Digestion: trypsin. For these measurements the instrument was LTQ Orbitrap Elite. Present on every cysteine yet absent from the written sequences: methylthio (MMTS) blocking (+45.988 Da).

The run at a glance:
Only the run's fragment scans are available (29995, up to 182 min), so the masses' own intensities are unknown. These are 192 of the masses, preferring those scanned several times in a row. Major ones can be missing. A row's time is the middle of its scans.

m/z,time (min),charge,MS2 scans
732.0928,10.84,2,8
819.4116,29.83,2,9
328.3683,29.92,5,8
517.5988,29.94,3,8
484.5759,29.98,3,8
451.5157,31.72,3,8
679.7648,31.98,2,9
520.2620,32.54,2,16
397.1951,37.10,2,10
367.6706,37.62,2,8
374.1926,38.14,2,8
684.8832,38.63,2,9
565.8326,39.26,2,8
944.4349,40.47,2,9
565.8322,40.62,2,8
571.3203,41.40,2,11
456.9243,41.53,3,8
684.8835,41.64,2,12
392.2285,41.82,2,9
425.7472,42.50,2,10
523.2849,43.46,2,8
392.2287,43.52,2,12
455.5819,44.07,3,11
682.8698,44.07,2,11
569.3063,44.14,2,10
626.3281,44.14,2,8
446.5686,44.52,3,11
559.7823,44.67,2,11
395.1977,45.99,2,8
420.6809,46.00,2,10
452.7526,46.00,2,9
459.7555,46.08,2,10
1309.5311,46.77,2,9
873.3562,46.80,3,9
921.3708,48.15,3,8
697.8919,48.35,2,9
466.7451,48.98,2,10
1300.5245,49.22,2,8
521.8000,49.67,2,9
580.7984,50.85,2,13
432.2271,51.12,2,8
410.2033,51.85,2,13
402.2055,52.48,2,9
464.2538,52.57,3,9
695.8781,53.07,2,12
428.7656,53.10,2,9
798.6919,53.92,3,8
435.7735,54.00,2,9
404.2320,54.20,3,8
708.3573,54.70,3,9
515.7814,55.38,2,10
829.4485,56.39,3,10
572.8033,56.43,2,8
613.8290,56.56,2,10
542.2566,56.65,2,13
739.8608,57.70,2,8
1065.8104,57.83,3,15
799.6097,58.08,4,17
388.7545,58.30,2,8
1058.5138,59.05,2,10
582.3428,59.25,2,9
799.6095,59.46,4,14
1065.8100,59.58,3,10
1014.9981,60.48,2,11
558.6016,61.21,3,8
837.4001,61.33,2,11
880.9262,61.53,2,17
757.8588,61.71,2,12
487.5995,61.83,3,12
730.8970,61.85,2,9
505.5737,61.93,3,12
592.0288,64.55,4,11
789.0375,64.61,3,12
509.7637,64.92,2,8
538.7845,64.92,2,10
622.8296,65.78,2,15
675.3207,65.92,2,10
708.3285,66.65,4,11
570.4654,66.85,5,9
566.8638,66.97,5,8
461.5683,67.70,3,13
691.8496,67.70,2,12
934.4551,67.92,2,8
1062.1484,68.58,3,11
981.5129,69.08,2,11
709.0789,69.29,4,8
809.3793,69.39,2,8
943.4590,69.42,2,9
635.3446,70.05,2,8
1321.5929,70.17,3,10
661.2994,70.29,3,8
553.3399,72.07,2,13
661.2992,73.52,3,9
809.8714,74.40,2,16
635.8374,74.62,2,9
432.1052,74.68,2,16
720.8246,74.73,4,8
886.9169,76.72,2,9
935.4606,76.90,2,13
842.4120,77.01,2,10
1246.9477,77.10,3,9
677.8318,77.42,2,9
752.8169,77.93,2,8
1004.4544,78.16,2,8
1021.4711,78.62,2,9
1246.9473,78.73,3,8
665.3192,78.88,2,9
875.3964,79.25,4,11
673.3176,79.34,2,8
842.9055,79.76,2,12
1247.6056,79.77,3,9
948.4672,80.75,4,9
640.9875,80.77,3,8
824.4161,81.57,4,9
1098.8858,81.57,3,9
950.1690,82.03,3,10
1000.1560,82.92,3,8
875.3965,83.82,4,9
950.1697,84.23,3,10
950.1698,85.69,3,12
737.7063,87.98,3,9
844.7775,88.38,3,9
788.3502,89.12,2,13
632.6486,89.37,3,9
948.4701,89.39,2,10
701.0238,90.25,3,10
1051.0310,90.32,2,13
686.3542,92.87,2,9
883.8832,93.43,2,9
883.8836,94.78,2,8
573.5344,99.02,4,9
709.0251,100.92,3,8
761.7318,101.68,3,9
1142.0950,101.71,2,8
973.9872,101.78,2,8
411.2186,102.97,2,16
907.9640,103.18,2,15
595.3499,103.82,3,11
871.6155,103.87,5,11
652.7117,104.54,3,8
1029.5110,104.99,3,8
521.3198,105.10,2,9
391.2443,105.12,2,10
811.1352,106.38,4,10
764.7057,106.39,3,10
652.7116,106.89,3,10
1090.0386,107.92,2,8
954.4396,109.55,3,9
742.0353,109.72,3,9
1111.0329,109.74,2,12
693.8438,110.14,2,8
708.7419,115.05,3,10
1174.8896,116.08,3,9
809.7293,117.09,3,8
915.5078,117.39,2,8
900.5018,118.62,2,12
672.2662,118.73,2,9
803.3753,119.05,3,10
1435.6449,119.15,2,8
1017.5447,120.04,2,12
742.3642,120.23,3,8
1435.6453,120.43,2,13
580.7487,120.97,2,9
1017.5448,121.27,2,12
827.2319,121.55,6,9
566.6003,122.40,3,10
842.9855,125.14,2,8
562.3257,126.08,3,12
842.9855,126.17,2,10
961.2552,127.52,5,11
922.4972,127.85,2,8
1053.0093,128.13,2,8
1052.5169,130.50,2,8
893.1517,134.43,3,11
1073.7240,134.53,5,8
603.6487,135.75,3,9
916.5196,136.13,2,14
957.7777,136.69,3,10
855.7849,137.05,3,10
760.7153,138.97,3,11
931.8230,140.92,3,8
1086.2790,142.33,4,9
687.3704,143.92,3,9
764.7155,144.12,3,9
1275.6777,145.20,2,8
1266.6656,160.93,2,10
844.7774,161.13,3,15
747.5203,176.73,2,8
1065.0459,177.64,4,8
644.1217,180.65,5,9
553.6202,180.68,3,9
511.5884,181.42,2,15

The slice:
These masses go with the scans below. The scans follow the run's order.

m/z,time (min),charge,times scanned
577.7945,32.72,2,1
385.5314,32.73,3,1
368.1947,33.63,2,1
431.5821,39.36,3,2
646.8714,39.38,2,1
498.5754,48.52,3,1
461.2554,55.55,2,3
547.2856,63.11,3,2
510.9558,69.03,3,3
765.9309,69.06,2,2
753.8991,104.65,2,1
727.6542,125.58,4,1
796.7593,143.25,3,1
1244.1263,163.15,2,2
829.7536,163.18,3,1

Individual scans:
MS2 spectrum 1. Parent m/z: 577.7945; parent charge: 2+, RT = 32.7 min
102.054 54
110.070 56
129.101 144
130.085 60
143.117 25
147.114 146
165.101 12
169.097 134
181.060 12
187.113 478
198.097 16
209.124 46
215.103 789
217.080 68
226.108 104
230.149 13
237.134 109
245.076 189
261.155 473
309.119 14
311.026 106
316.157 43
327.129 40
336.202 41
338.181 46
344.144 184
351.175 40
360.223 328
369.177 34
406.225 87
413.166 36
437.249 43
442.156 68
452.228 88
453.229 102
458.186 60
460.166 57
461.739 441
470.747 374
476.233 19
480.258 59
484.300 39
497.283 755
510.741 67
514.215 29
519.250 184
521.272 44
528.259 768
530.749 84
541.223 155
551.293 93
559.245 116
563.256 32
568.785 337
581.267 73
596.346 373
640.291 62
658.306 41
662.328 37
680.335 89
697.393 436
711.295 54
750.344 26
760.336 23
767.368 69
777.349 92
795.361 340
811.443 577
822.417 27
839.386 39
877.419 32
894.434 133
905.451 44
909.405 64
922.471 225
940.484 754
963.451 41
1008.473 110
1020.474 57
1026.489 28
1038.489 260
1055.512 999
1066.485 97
Suggested sequence: VDENTVHVNK, 99%
Annotation: y(9) at 1055.512, b(2) at 215.103, y(9) 2+ at 528.259, y(4) at 497.283, y(8) at 940.484, y(7) at 811.443, y(2) at 261.155, y(8)-H2O 2+ at 461.739, y(6) at 697.393, y(8) 2+ at 470.747, y(5) at 596.346, b(7) at 795.361, precursor-H2O 2+ at 568.785, y(3) at 360.223, y(9)-NH3 at 1038.489, y(8)-H2O at 922.471, int. DE at 245.076, y(9)-H2O 2+ at 519.250, b(3) at 344.144, b(5)-H2O at 541.223, y(1) at 147.114, y(1)-H2O at 129.101, b(8) at 894.434, b(9) at 1008.473, int. VH at 237.134, b(7)-H2O at 777.349, int. NTVH at 452.228, y(7) 2+ at 406.225, a(7) at 767.368, int. DE-CO at 217.080, b(6)-H2O at 640.291, b(4) at 458.186, y(1)-NH3 at 130.085, y(4)-NH3 at 480.258, int. DENT at 460.166, Imm-H at 110.070, Imm-E at 102.054, int. TVH at 338.181, int. TVHV at 437.249, b(6) at 658.306, int. VHV at 336.202, int. HVN at 351.175

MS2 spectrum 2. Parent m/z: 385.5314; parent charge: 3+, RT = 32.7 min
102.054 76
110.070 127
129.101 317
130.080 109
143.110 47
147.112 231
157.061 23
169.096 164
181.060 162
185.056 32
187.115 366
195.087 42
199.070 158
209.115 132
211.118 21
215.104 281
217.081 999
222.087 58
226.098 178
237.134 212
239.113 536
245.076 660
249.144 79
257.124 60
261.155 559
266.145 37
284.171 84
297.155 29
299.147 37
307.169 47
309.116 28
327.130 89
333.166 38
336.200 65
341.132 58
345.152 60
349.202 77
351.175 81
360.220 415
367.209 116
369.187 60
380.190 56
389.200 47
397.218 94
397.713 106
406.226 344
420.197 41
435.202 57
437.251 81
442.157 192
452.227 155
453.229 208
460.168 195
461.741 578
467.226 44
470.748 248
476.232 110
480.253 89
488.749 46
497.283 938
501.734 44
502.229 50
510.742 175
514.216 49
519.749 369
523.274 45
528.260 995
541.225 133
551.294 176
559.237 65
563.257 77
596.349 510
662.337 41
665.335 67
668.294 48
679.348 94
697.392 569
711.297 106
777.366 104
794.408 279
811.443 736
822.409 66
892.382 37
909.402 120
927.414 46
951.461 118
Same neutral mass as scan 1, in a different charge state and at about the same time. Shared peaks include scan 1's y(3), y(4), y(5), y(6), y(7), y(7) 2+, y(8) 2+ and y(9) 2+.
Suggested sequence: VDENTVHVNK, 99%
Annotation: int. DE-CO at 217.081, y(9) 2+ at 528.260, y(4) at 497.283, y(7) at 811.443, int. DE at 245.076, y(8)-H2O 2+ at 461.741, y(6) at 697.392, y(2) at 261.155, y(5) at 596.349, y(3) at 360.220, y(9)-NH3 2+ at 519.749, y(7) 2+ at 406.226, y(1)-H2O at 129.101, b(2) at 215.104, y(7)-NH3 at 794.408, y(8) 2+ at 470.748, y(1) at 147.112, int. VH at 237.134, int. DENT at 460.168, int. NTVH at 452.227, b(5)-H2O at 541.225, Imm-H at 110.070, y(7)-NH3 2+ at 397.713, b(7)-H2O at 777.366, y(7)-H2O 2+ at 397.218, y(4)-NH3 at 480.253, int. HVN at 351.175, int. TVHV at 437.251, y(4) 2+ at 249.144, y(6) 2+ at 349.202, Imm-E at 102.054, int. VHV at 336.200, b(5) at 559.237

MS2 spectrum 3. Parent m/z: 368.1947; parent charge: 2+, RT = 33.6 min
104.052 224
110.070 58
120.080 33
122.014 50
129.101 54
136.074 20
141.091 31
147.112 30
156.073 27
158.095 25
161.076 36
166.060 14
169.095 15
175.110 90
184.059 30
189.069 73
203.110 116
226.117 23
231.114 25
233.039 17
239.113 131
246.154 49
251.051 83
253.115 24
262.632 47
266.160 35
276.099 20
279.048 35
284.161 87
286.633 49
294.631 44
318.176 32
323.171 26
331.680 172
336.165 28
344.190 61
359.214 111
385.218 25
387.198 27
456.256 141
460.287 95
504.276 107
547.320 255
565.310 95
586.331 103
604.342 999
Suggested sequence: MGSTLAR, 90%
Annotation: y(6) at 604.342, y(5) at 547.320, Imm-M at 104.052, y(6)-H2O at 586.331, y(4) at 460.287, b(2) at 189.069, y(2) at 246.154, a(2) at 161.076, y(1)-NH3 at 158.095, b(3) at 276.099

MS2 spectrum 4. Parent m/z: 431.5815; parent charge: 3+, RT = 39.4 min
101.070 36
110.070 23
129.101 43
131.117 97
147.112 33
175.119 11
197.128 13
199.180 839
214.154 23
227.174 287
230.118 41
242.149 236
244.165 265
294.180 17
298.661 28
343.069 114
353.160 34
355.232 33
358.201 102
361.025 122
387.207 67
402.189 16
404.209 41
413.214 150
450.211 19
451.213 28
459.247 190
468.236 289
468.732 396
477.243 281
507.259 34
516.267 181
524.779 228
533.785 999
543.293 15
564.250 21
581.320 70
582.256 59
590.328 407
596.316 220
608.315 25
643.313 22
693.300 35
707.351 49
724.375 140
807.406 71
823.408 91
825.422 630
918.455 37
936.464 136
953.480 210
Suggested sequence: LLLQTQHTNPK, 99%
Annotation: y(9) 2+ at 533.785, a(2) at 199.180, y(7) at 825.422, y(10) 2+ at 590.328, y(8)-NH3 2+ at 468.732, y(8)-H2O 2+ at 468.236, b(2) at 227.174, y(8) 2+ at 477.243, y(2) at 244.165, int. LQ at 242.149, y(9)-H2O 2+ at 524.779, y(5) at 596.316, y(8) at 953.480, y(7) 2+ at 413.214, y(6) at 724.375, y(7)-H2O at 807.406, y(10)-H2O 2+ at 581.320, y(6)-NH3 at 707.351, y(1)-H2O at 129.101, y(7)-H2O 2+ at 404.209, Imm-Q at 101.070, y(1) at 147.112, int. LLQ at 355.232, y(5) 2+ at 298.661, int. LQ-CO at 214.154, Imm-H at 110.070, int. HTNP at 450.211

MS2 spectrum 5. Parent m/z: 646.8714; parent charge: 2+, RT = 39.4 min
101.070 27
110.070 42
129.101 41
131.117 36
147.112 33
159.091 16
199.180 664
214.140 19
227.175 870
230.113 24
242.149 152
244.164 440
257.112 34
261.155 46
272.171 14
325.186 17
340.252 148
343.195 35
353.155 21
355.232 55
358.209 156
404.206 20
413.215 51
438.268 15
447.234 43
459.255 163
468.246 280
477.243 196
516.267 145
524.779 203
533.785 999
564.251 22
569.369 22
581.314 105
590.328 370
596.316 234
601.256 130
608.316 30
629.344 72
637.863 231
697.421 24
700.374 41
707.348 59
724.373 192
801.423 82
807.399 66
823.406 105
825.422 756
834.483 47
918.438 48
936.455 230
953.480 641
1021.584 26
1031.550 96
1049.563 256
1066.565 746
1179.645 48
The same neutral mass as scan 4, at another charge and at about the same time. The peaks in common include that scan's y(5), y(6), y(7), y(7) 2+, y(8), y(8) 2+, y(9) 2+ and y(10) 2+.
Suggested sequence: LLLQTQHTNPK, 99%
Annotation: y(9) 2+ at 533.785, b(2) at 227.175, y(7) at 825.422, y(9) at 1066.565, a(2) at 199.180, y(8) at 953.480, y(2) at 244.164, y(10) 2+ at 590.328, b(9) at 1049.563, y(5) at 596.316, precursor-H2O 2+ at 637.863, y(8)-NH3 at 936.455, y(9)-H2O 2+ at 524.779, y(8) 2+ at 477.243, y(6) at 724.373, y(4) at 459.255, y(3) at 358.209, int. LQ at 242.149, y(10)-H2O 2+ at 581.314, b(9)-H2O at 1031.550, y(6)-NH3 at 707.348, int. LLQ at 355.232, y(7) 2+ at 413.215, y(10) at 1179.645, b(7) at 834.483, Imm-H at 110.070, y(1)-H2O at 129.101, int. LQT at 343.195, y(1) at 147.112, Imm-Q at 101.070, a(9) at 1021.584, int. QT at 230.113, b(6) at 697.421, b(5) at 569.369, int. HTN at 353.155, y(7)-H2O 2+ at 404.206, int. LQT-H2O at 325.186

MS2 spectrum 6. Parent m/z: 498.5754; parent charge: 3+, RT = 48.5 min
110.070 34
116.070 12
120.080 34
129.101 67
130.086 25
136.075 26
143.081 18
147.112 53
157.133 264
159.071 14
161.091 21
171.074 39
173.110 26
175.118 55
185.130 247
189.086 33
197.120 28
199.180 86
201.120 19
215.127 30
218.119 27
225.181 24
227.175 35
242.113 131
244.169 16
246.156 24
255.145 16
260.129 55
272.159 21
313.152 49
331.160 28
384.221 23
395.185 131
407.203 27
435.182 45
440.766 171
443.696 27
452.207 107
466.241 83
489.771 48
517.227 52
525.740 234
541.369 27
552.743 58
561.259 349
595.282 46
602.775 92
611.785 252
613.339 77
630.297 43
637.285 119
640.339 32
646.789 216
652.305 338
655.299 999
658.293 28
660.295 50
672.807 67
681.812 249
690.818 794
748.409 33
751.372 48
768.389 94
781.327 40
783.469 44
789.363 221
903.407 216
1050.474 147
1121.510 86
Suggested sequence: IASTAFNHGEGSFR, 99%
Annotation: y(12) 2+ at 655.299, y(13) 2+ at 690.818, y(10) 2+ at 561.259, y(6) at 652.305, a(2) at 157.133, y(11) 2+ at 611.785, y(13)-H2O 2+ at 681.812, b(2) at 185.130, y(9) 2+ at 525.740, y(7) at 789.363, y(12)-NH3 2+ at 646.789, y(8) at 903.407, y(9) at 1050.474, y(7) 2+ at 395.185, y(8) 2+ at 452.207, y(11)-H2O 2+ at 602.775, y(10) at 1121.510, y(4) at 466.241, y(10)-NH3 2+ at 552.743, y(1) at 175.118, y(9)-NH3 2+ at 517.227, y(5) at 595.282, Imm-H at 110.070, Imm-F at 120.080, int. ST at 189.086, int. ASTA at 331.160, y(8)-NH3 2+ at 443.696, b(3) at 272.159, int. ST-CO at 161.091

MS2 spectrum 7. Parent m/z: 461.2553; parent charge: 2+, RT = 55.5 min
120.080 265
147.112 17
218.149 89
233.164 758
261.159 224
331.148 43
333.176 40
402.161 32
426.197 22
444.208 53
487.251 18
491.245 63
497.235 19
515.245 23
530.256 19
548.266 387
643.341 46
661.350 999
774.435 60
Suggested sequence: FILGGTDAK, 50% / FLLGGTDAK, 50%
Annotation, assuming the first: y(7) at 661.350, a(2) at 233.164, y(6) at 548.266, Imm-F at 120.080, b(2) at 261.159, y(2) at 218.149, y(5) at 491.245, y(8) at 774.435, y(7)-H2O at 643.341, y(3) at 333.176, y(6)-H2O at 530.256, y(1) at 147.112

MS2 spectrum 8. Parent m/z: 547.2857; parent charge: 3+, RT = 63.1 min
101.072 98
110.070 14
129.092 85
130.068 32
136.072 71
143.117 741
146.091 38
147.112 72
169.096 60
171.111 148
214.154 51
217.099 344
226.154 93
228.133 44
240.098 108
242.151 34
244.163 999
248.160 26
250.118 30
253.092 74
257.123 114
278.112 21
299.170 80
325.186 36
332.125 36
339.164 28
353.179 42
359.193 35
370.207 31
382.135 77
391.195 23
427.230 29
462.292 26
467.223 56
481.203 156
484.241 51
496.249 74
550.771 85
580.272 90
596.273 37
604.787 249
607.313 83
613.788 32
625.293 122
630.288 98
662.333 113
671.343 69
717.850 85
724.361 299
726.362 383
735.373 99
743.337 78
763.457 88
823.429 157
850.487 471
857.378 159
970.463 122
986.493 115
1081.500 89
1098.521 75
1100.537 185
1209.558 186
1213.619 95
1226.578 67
Suggested sequence: GIQQINYVVEHDPK, 99%
Annotation: y(2) at 244.163, a(2) at 143.117, y(12)-H2O 2+ at 726.362, y(6) at 724.361, y(9) at 1100.537, y(7) at 823.429, int. VEHD at 481.203, b(2) at 171.111, y(5) at 625.293, y(8) at 986.493, int. QQ at 257.123, y(11)-H2O 2+ at 662.333, y(12) 2+ at 735.373, Imm-Q at 101.072, y(10) at 1213.619, y(2)-H2O at 226.154, y(9) 2+ at 550.771, y(10) 2+ at 607.313, b(3) at 299.170, int. EHD at 382.135, int. HD at 253.092, y(4) at 496.249, y(1) at 147.112, y(11) 2+ at 671.343, int. IQ-CO at 214.154, int. IN at 228.133, y(3) at 359.193, int. IQ at 242.151, int. IQQ at 370.207, int. NY-CO at 250.118, b(4) at 427.230, int. INY at 391.195, int. NY at 278.112, Imm-H at 110.070

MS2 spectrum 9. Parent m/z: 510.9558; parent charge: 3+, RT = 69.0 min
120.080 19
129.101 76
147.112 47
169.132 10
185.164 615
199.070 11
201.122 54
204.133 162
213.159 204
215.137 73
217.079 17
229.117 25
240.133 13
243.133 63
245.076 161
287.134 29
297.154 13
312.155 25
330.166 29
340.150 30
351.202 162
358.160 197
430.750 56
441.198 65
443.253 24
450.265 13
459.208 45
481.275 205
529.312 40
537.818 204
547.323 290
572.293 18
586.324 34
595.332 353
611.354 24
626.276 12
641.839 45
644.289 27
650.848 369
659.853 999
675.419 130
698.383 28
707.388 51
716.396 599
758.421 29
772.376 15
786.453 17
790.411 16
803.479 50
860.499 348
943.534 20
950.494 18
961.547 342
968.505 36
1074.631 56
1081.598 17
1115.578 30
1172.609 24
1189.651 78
Suggested sequence: VLEDLTGQKPVFGK, 99%
Annotation: y(12) 2+ at 659.853, a(2) at 185.164, y(13) 2+ at 716.396, y(12)-H2O 2+ at 650.848, y(11) 2+ at 595.332, y(8) at 860.499, y(9) at 961.547, y(5) at 547.323, y(9) 2+ at 481.275, b(2) at 213.159, y(10) 2+ at 537.818, int. LED at 358.160, y(3) at 351.202, y(2) at 204.133, int. ED at 245.076, y(6) at 675.419, y(11) at 1189.651, y(1)-H2O at 129.101, int. LT at 215.137, int. LE at 243.133, y(8) 2+ at 430.750, y(10) at 1074.631, int. DL-CO at 201.122, y(13)-H2O 2+ at 707.388, y(7) at 803.479, y(1) at 147.112, int. EDLT at 459.208, y(10)-NH3 2+ at 529.312, y(11)-H2O 2+ at 586.324, int. LED-H2O at 340.150, int. DLT at 330.166, int. TGQ at 287.134, int. DL at 229.117, int. DLT-H2O at 312.155, y(9)-H2O at 943.534, Imm-F at 120.080, y(7)-NH3 at 786.453, b(10) at 1081.598, y(4) at 450.265

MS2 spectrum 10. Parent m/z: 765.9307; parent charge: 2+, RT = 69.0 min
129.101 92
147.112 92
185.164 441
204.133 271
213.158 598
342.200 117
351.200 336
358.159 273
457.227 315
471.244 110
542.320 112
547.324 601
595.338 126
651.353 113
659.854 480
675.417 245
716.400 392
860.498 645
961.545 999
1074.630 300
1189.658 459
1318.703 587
The same neutral mass as scan 9, in a different charge state and at about the same time. The peaks in common include that scan's y(6), y(8), y(9), y(10), y(11), y(11) 2+, y(12) 2+ and y(13) 2+.
Suggested sequence: VLEDLTGQKPVFGK, 99%
Annotation: y(9) at 961.545, y(8) at 860.498, y(5) at 547.324, b(2) at 213.158, y(12) at 1318.703, y(12) 2+ at 659.854, y(11) at 1189.658, a(2) at 185.164, y(13) 2+ at 716.400, y(3) at 351.200, b(4) at 457.227, y(10) at 1074.630, int. LED at 358.159, y(2) at 204.133, y(6) at 675.417, y(11) 2+ at 595.338, b(3) at 342.200, y(12)-NH3 2+ at 651.353, int. LEDL at 471.244, y(1) at 147.112, y(1)-H2O at 129.101

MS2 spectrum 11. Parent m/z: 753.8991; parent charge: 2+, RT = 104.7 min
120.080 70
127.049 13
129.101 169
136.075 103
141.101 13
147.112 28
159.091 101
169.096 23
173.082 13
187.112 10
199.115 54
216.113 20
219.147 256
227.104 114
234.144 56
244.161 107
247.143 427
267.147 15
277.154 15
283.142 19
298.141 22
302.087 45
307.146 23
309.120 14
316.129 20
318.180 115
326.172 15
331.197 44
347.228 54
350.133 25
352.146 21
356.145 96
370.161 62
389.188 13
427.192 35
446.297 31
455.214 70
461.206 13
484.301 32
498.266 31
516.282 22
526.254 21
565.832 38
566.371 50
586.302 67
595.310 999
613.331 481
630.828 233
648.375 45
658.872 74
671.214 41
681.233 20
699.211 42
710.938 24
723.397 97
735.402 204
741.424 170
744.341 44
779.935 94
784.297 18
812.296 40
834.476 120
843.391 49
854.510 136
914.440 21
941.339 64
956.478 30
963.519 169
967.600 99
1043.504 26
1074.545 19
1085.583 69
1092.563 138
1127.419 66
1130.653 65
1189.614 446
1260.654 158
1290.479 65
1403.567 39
Suggested sequence: VFAPEEVSAMVLSK, 99%
Annotation: y(11) 2+ at 595.310, y(11) at 1189.614, b(2) at 247.143, a(2) at 219.147, y(12) 2+ at 630.828, y(7) at 735.402, y(9) at 963.519, y(1)-H2O at 129.101, y(12) at 1260.654, y(10) at 1092.563, y(8) at 834.476, b(3) at 318.180, int. PE at 227.104, int. PEE at 356.145, Imm-F at 120.080, int. PEEV at 455.214, y(11)-H2O 2+ at 586.302, y(2) at 234.144, y(3) at 347.228, y(6) at 648.375, y(4) at 446.297, y(1) at 147.112, int. AP at 169.096, int. APE at 298.141, y(10)-H2O at 1074.545, int. AP-CO at 141.101, int. VSAM at 389.188

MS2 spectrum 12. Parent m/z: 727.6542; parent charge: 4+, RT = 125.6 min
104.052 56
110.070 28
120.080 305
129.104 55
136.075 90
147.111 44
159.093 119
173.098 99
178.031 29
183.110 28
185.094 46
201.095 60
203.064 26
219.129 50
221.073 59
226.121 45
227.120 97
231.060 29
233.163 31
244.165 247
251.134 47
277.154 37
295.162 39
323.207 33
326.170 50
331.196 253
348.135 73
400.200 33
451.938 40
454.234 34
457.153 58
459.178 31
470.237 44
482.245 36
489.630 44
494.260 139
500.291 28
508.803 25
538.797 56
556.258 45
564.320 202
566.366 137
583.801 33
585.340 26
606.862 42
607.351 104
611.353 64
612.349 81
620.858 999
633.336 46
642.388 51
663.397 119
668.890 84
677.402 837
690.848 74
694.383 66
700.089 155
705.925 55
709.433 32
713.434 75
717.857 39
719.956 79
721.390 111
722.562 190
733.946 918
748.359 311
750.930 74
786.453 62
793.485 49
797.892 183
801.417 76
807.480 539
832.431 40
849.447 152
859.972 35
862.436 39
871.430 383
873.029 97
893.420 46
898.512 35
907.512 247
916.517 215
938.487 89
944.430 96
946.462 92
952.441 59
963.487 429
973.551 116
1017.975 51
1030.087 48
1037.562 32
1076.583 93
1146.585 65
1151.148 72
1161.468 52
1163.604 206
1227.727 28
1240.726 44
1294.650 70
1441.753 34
Suggested sequence: KFRPQLQTQLILFMSLNQNIYSPK, 99%
Annotation: b(10) 2+ at 620.858, b(12) 2+ at 733.946, b(11) 2+ at 677.402, b(13) 2+ at 807.480, y(8) at 963.487, Imm-F at 120.080, y(3) at 331.196, b(15)-H2O 2+ at 907.512, y(2) at 244.165, b(15) 2+ at 916.517, y(10) at 1163.604, b(9) 2+ at 564.320, y(7) at 849.447, y(4) at 494.260, y(6) at 721.390, y(5) at 607.351, y(9) at 1076.583, y(8)-NH3 at 946.462, Imm-Y at 136.075, b(11)-NH3 2+ at 668.890, b(10)-NH3 2+ at 612.349, b(19) 2+ at 1151.148, y(11) at 1294.650, y(10)-NH3 at 1146.585, b(15) 3+ at 611.353, Imm-M at 104.052, y(9) 2+ at 538.797, b(17) 2+ at 1030.087, int. PQ at 226.121, int. LNQN at 470.237, y(1) at 147.111, b(12) 3+ at 489.630, b(10) at 1240.726, y(7)-NH3 at 832.431, b(11) 3+ at 451.938, int. IY at 277.154, y(8) 2+ at 482.245, b(7) at 898.512, b(8) 2+ at 500.291

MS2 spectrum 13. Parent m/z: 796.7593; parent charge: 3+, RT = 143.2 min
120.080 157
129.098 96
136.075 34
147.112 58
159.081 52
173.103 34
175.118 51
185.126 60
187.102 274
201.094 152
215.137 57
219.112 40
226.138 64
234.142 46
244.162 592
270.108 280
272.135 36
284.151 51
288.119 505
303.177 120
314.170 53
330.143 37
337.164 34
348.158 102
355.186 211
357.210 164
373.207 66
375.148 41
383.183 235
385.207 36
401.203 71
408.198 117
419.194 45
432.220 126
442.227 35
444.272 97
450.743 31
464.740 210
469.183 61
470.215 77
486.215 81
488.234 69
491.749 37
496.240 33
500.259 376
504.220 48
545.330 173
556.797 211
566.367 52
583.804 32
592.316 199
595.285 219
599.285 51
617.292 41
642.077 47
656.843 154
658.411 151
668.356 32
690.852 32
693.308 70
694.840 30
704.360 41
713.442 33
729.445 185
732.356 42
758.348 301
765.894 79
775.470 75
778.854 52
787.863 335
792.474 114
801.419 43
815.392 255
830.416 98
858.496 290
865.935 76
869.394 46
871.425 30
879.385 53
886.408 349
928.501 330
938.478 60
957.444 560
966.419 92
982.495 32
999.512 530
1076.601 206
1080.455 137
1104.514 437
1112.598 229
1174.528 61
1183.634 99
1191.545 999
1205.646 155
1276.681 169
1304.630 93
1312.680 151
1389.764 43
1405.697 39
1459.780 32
Suggested sequence: KLDSNEQIAIAEFAEALTSIPK, 50% / KIDSNEQIAIAEFAEALTSIPK, 50%
Annotation, assuming the first: y(2) at 244.162, b(9) at 999.512, b(9) 2+ at 500.259, y(8) at 858.496, b(7) at 815.392, b(10) at 1112.598, b(10) 2+ at 556.797, b(8) 2+ at 464.740, y(10) at 1076.601, b(11) 2+ at 592.316, y(7) at 729.445, y(5) at 545.330, y(12) at 1276.681, b(3) at 357.210, Imm-F at 120.080, y(11) at 1205.646, b(12) 2+ at 656.843, y(6) at 658.411, b(12) at 1312.680, b(7) 2+ at 408.198, int. AEF at 348.158, b(11) at 1183.634, b(15) 2+ at 830.416, b(14) 2+ at 765.894, b(16) 2+ at 865.935, int. ALTS at 373.207, y(1) at 147.112, int. IAE at 314.170, int. AEFA at 419.194, y(13) at 1389.764, int. AEF-H2O at 330.143, b(9)-NH3 2+ at 491.749, int. AIAE at 385.207, int. EQIA at 442.227, b(11)-NH3 2+ at 583.804, b(9)-NH3 at 982.495

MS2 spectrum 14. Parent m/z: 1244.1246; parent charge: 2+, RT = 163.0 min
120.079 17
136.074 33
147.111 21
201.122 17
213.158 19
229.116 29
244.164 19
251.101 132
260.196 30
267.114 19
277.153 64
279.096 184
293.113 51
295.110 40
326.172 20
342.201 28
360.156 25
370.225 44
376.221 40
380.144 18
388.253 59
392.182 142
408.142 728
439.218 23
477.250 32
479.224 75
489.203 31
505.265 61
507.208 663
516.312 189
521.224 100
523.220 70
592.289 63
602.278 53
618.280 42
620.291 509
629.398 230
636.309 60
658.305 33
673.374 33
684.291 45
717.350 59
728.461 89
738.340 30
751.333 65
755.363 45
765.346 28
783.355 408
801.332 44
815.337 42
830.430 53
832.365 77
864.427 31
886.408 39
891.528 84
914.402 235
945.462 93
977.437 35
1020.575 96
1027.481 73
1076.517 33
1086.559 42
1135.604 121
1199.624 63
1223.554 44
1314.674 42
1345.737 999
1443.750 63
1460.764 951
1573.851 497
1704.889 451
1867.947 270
Suggested sequence: DYEVIYMIDPIDEYVIQQLK, 50% / DYEVLYMIDPIDEYVIQQLK, 50%
Annotation, assuming the first: y(11) at 1345.737, y(12) at 1460.764, b(3) at 408.142, b(4) at 507.208, b(5) at 620.291, y(13) at 1573.851, y(14) at 1704.889, b(6) at 783.355, y(15) at 1867.947, b(7) at 914.402, y(5) at 629.398, y(4) at 516.312, b(2) at 279.096, int. YEV at 392.182, a(2) at 251.101, y(9) at 1135.604, int. IDEY at 521.224, y(8) at 1020.575, y(6) at 728.461, y(7) at 891.528, b(8) at 1027.481, int. YMID at 523.220, int. IY at 277.153, y(12)-NH3 at 1443.750, int. YEVI at 505.265, y(3) at 388.253, b(5)-H2O at 602.278, int. YE at 293.113, a(6) at 755.363, int. PIDEY at 618.280, int. VIY at 376.221, int. YM at 295.110, y(11) 2+ at 673.374, Imm-Y at 136.074, b(4)-H2O at 489.203, y(2) at 260.196, int. EV at 229.116, b(6)-H2O at 765.346, int. EVI at 342.201, int. MID at 360.156, y(1) at 147.111, int. IDP at 326.172, int. VI at 213.158, int. YM-CO at 267.114, a(3) at 380.144, int. EV-CO at 201.122

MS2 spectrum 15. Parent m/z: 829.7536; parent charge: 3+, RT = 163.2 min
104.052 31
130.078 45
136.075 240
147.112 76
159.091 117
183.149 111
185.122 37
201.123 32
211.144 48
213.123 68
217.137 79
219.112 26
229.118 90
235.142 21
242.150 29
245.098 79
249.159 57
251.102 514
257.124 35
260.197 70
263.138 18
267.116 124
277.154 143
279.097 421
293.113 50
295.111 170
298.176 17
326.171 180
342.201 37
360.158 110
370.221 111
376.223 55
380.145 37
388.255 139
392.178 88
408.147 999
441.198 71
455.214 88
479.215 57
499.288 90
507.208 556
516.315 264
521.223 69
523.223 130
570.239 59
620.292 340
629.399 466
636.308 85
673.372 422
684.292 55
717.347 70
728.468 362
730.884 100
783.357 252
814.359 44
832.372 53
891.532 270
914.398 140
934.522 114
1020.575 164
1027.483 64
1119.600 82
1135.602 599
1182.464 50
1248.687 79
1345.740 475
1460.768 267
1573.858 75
Suggested sequence: DYEVIYMIDPIDEYVIQQLK, 50% / DYEVLYMIDPIDEYVIQQLK, 50%
Annotation, assuming the first: y(9) at 1135.602, b(4) at 507.208, a(2) at 251.102, y(11) at 1345.740, y(5) at 629.399, y(11) 2+ at 673.372, b(2) at 279.097, y(6) at 728.468, b(5) at 620.292, y(7) at 891.532, y(12) at 1460.768, y(4) at 516.315, b(6) at 783.357, Imm-Y at 136.075, int. IDP at 326.171, int. YM at 295.111, y(8) at 1020.575, int. IY at 277.154, b(7) at 914.398, y(3) at 388.255, int. YMID at 523.223, int. YM-CO at 267.116, int. PI-CO at 183.149, int. MID at 360.158, y(12) 2+ at 730.884, y(4)-NH3 at 499.288, int. EV at 229.118, int. PIDE at 455.214, y(10) at 1248.687, y(1) at 147.112, y(13) at 1573.858, int. DPID at 441.198, y(2) at 260.197, int. PIDEYV at 717.347, int. IDEY at 521.223, b(8) at 1027.483, int. IY-CO at 249.159, a(4) at 479.215, int. VIY at 376.223, int. YE at 293.113, int. PI at 211.144, a(3) at 380.145, int. EVI at 342.201, int. QQ at 257.124, int. EV-CO at 201.123, Imm-M at 104.052, int. IQ at 242.150, int. YV-CO at 235.142, int. YV at 263.138

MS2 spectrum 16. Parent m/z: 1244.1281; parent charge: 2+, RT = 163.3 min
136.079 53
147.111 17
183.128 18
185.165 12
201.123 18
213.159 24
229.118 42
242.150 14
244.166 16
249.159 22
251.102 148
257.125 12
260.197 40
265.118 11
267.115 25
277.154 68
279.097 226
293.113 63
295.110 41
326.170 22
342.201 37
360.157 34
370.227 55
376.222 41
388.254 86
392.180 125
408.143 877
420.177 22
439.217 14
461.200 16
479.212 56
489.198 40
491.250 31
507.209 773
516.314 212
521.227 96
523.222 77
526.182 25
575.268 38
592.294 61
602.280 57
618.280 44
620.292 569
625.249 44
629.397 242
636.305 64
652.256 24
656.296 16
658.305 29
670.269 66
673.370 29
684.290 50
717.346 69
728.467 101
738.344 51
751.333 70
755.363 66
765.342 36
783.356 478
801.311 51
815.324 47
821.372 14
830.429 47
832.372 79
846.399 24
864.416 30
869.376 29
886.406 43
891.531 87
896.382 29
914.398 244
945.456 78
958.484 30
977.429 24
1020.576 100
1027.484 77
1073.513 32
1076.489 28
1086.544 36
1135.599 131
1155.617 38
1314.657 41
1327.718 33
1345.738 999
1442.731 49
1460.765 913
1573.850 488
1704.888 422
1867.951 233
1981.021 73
Suggested sequence: DYEVIYMIDPIDEYVIQQLK, 45% / DYEVLYMIDPIDEYVIQQLK, 45%
Annotation, assuming the first: y(11) at 1345.738, y(12) at 1460.765, b(3) at 408.143, b(4) at 507.209, b(5) at 620.292, y(13) at 1573.850, b(6) at 783.356, y(14) at 1704.888, b(7) at 914.398, y(5) at 629.397, y(15) at 1867.951, b(2) at 279.097, y(4) at 516.314, a(2) at 251.102, y(9) at 1135.599, int. YEV at 392.180, y(6) at 728.467, y(8) at 1020.576, int. IDEY at 521.227, y(7) at 891.531, y(3) at 388.254, b(8) at 1027.484, int. YMID at 523.222, y(16) at 1981.021, int. PIDEYV at 717.346, int. IY at 277.154, a(6) at 755.363, int. YE at 293.113, a(5) at 592.294, b(5)-H2O at 602.280, a(4) at 479.212, int. PIDEY at 618.280, a(7) at 886.406, int. EV at 229.118, int. VIY at 376.222, int. YM at 295.110, y(2) at 260.197, b(4)-H2O at 489.198, int. EVI at 342.201, b(6)-H2O at 765.342, int. MID at 360.157, y(11)-H2O at 1327.718, y(11) 2+ at 673.370, b(7)-H2O at 896.382, int. YM-CO at 267.115, int. VI at 213.159, int. IY-CO at 249.159, int. IDP at 326.170, int. EV-CO at 201.123, y(1) at 147.111, int. IQ at 242.150, int. QQ at 257.125, int. VI-CO at 185.165, int. YE-CO at 265.118

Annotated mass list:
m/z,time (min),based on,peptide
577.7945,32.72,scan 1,VDENTVHVNK
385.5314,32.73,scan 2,VDENTVHVNK
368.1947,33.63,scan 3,MGSTLAR
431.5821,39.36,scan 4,LLLQTQHTNPK
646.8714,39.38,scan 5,LLLQTQHTNPK
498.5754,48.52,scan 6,IASTAFNHGEGSFR
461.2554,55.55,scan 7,FILGGTDAK (I or L uncertain)
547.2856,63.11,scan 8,GIQQINYVVEHDPK
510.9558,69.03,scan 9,VLEDLTGQKPVFGK
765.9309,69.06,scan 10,VLEDLTGQKPVFGK
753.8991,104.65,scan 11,VFAPEEVSAMVLSK
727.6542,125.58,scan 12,KFRPQLQTQLILFMSLNQNIYSPK
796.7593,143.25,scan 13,KLDSNEQIAIAEFAEALTSIPK (I or L uncertain)
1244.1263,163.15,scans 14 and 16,DYEVIYMIDPIDEYVIQQLK (I or L uncertain)
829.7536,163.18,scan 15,DYEVIYMIDPIDEYVIQQLK (I or L uncertain)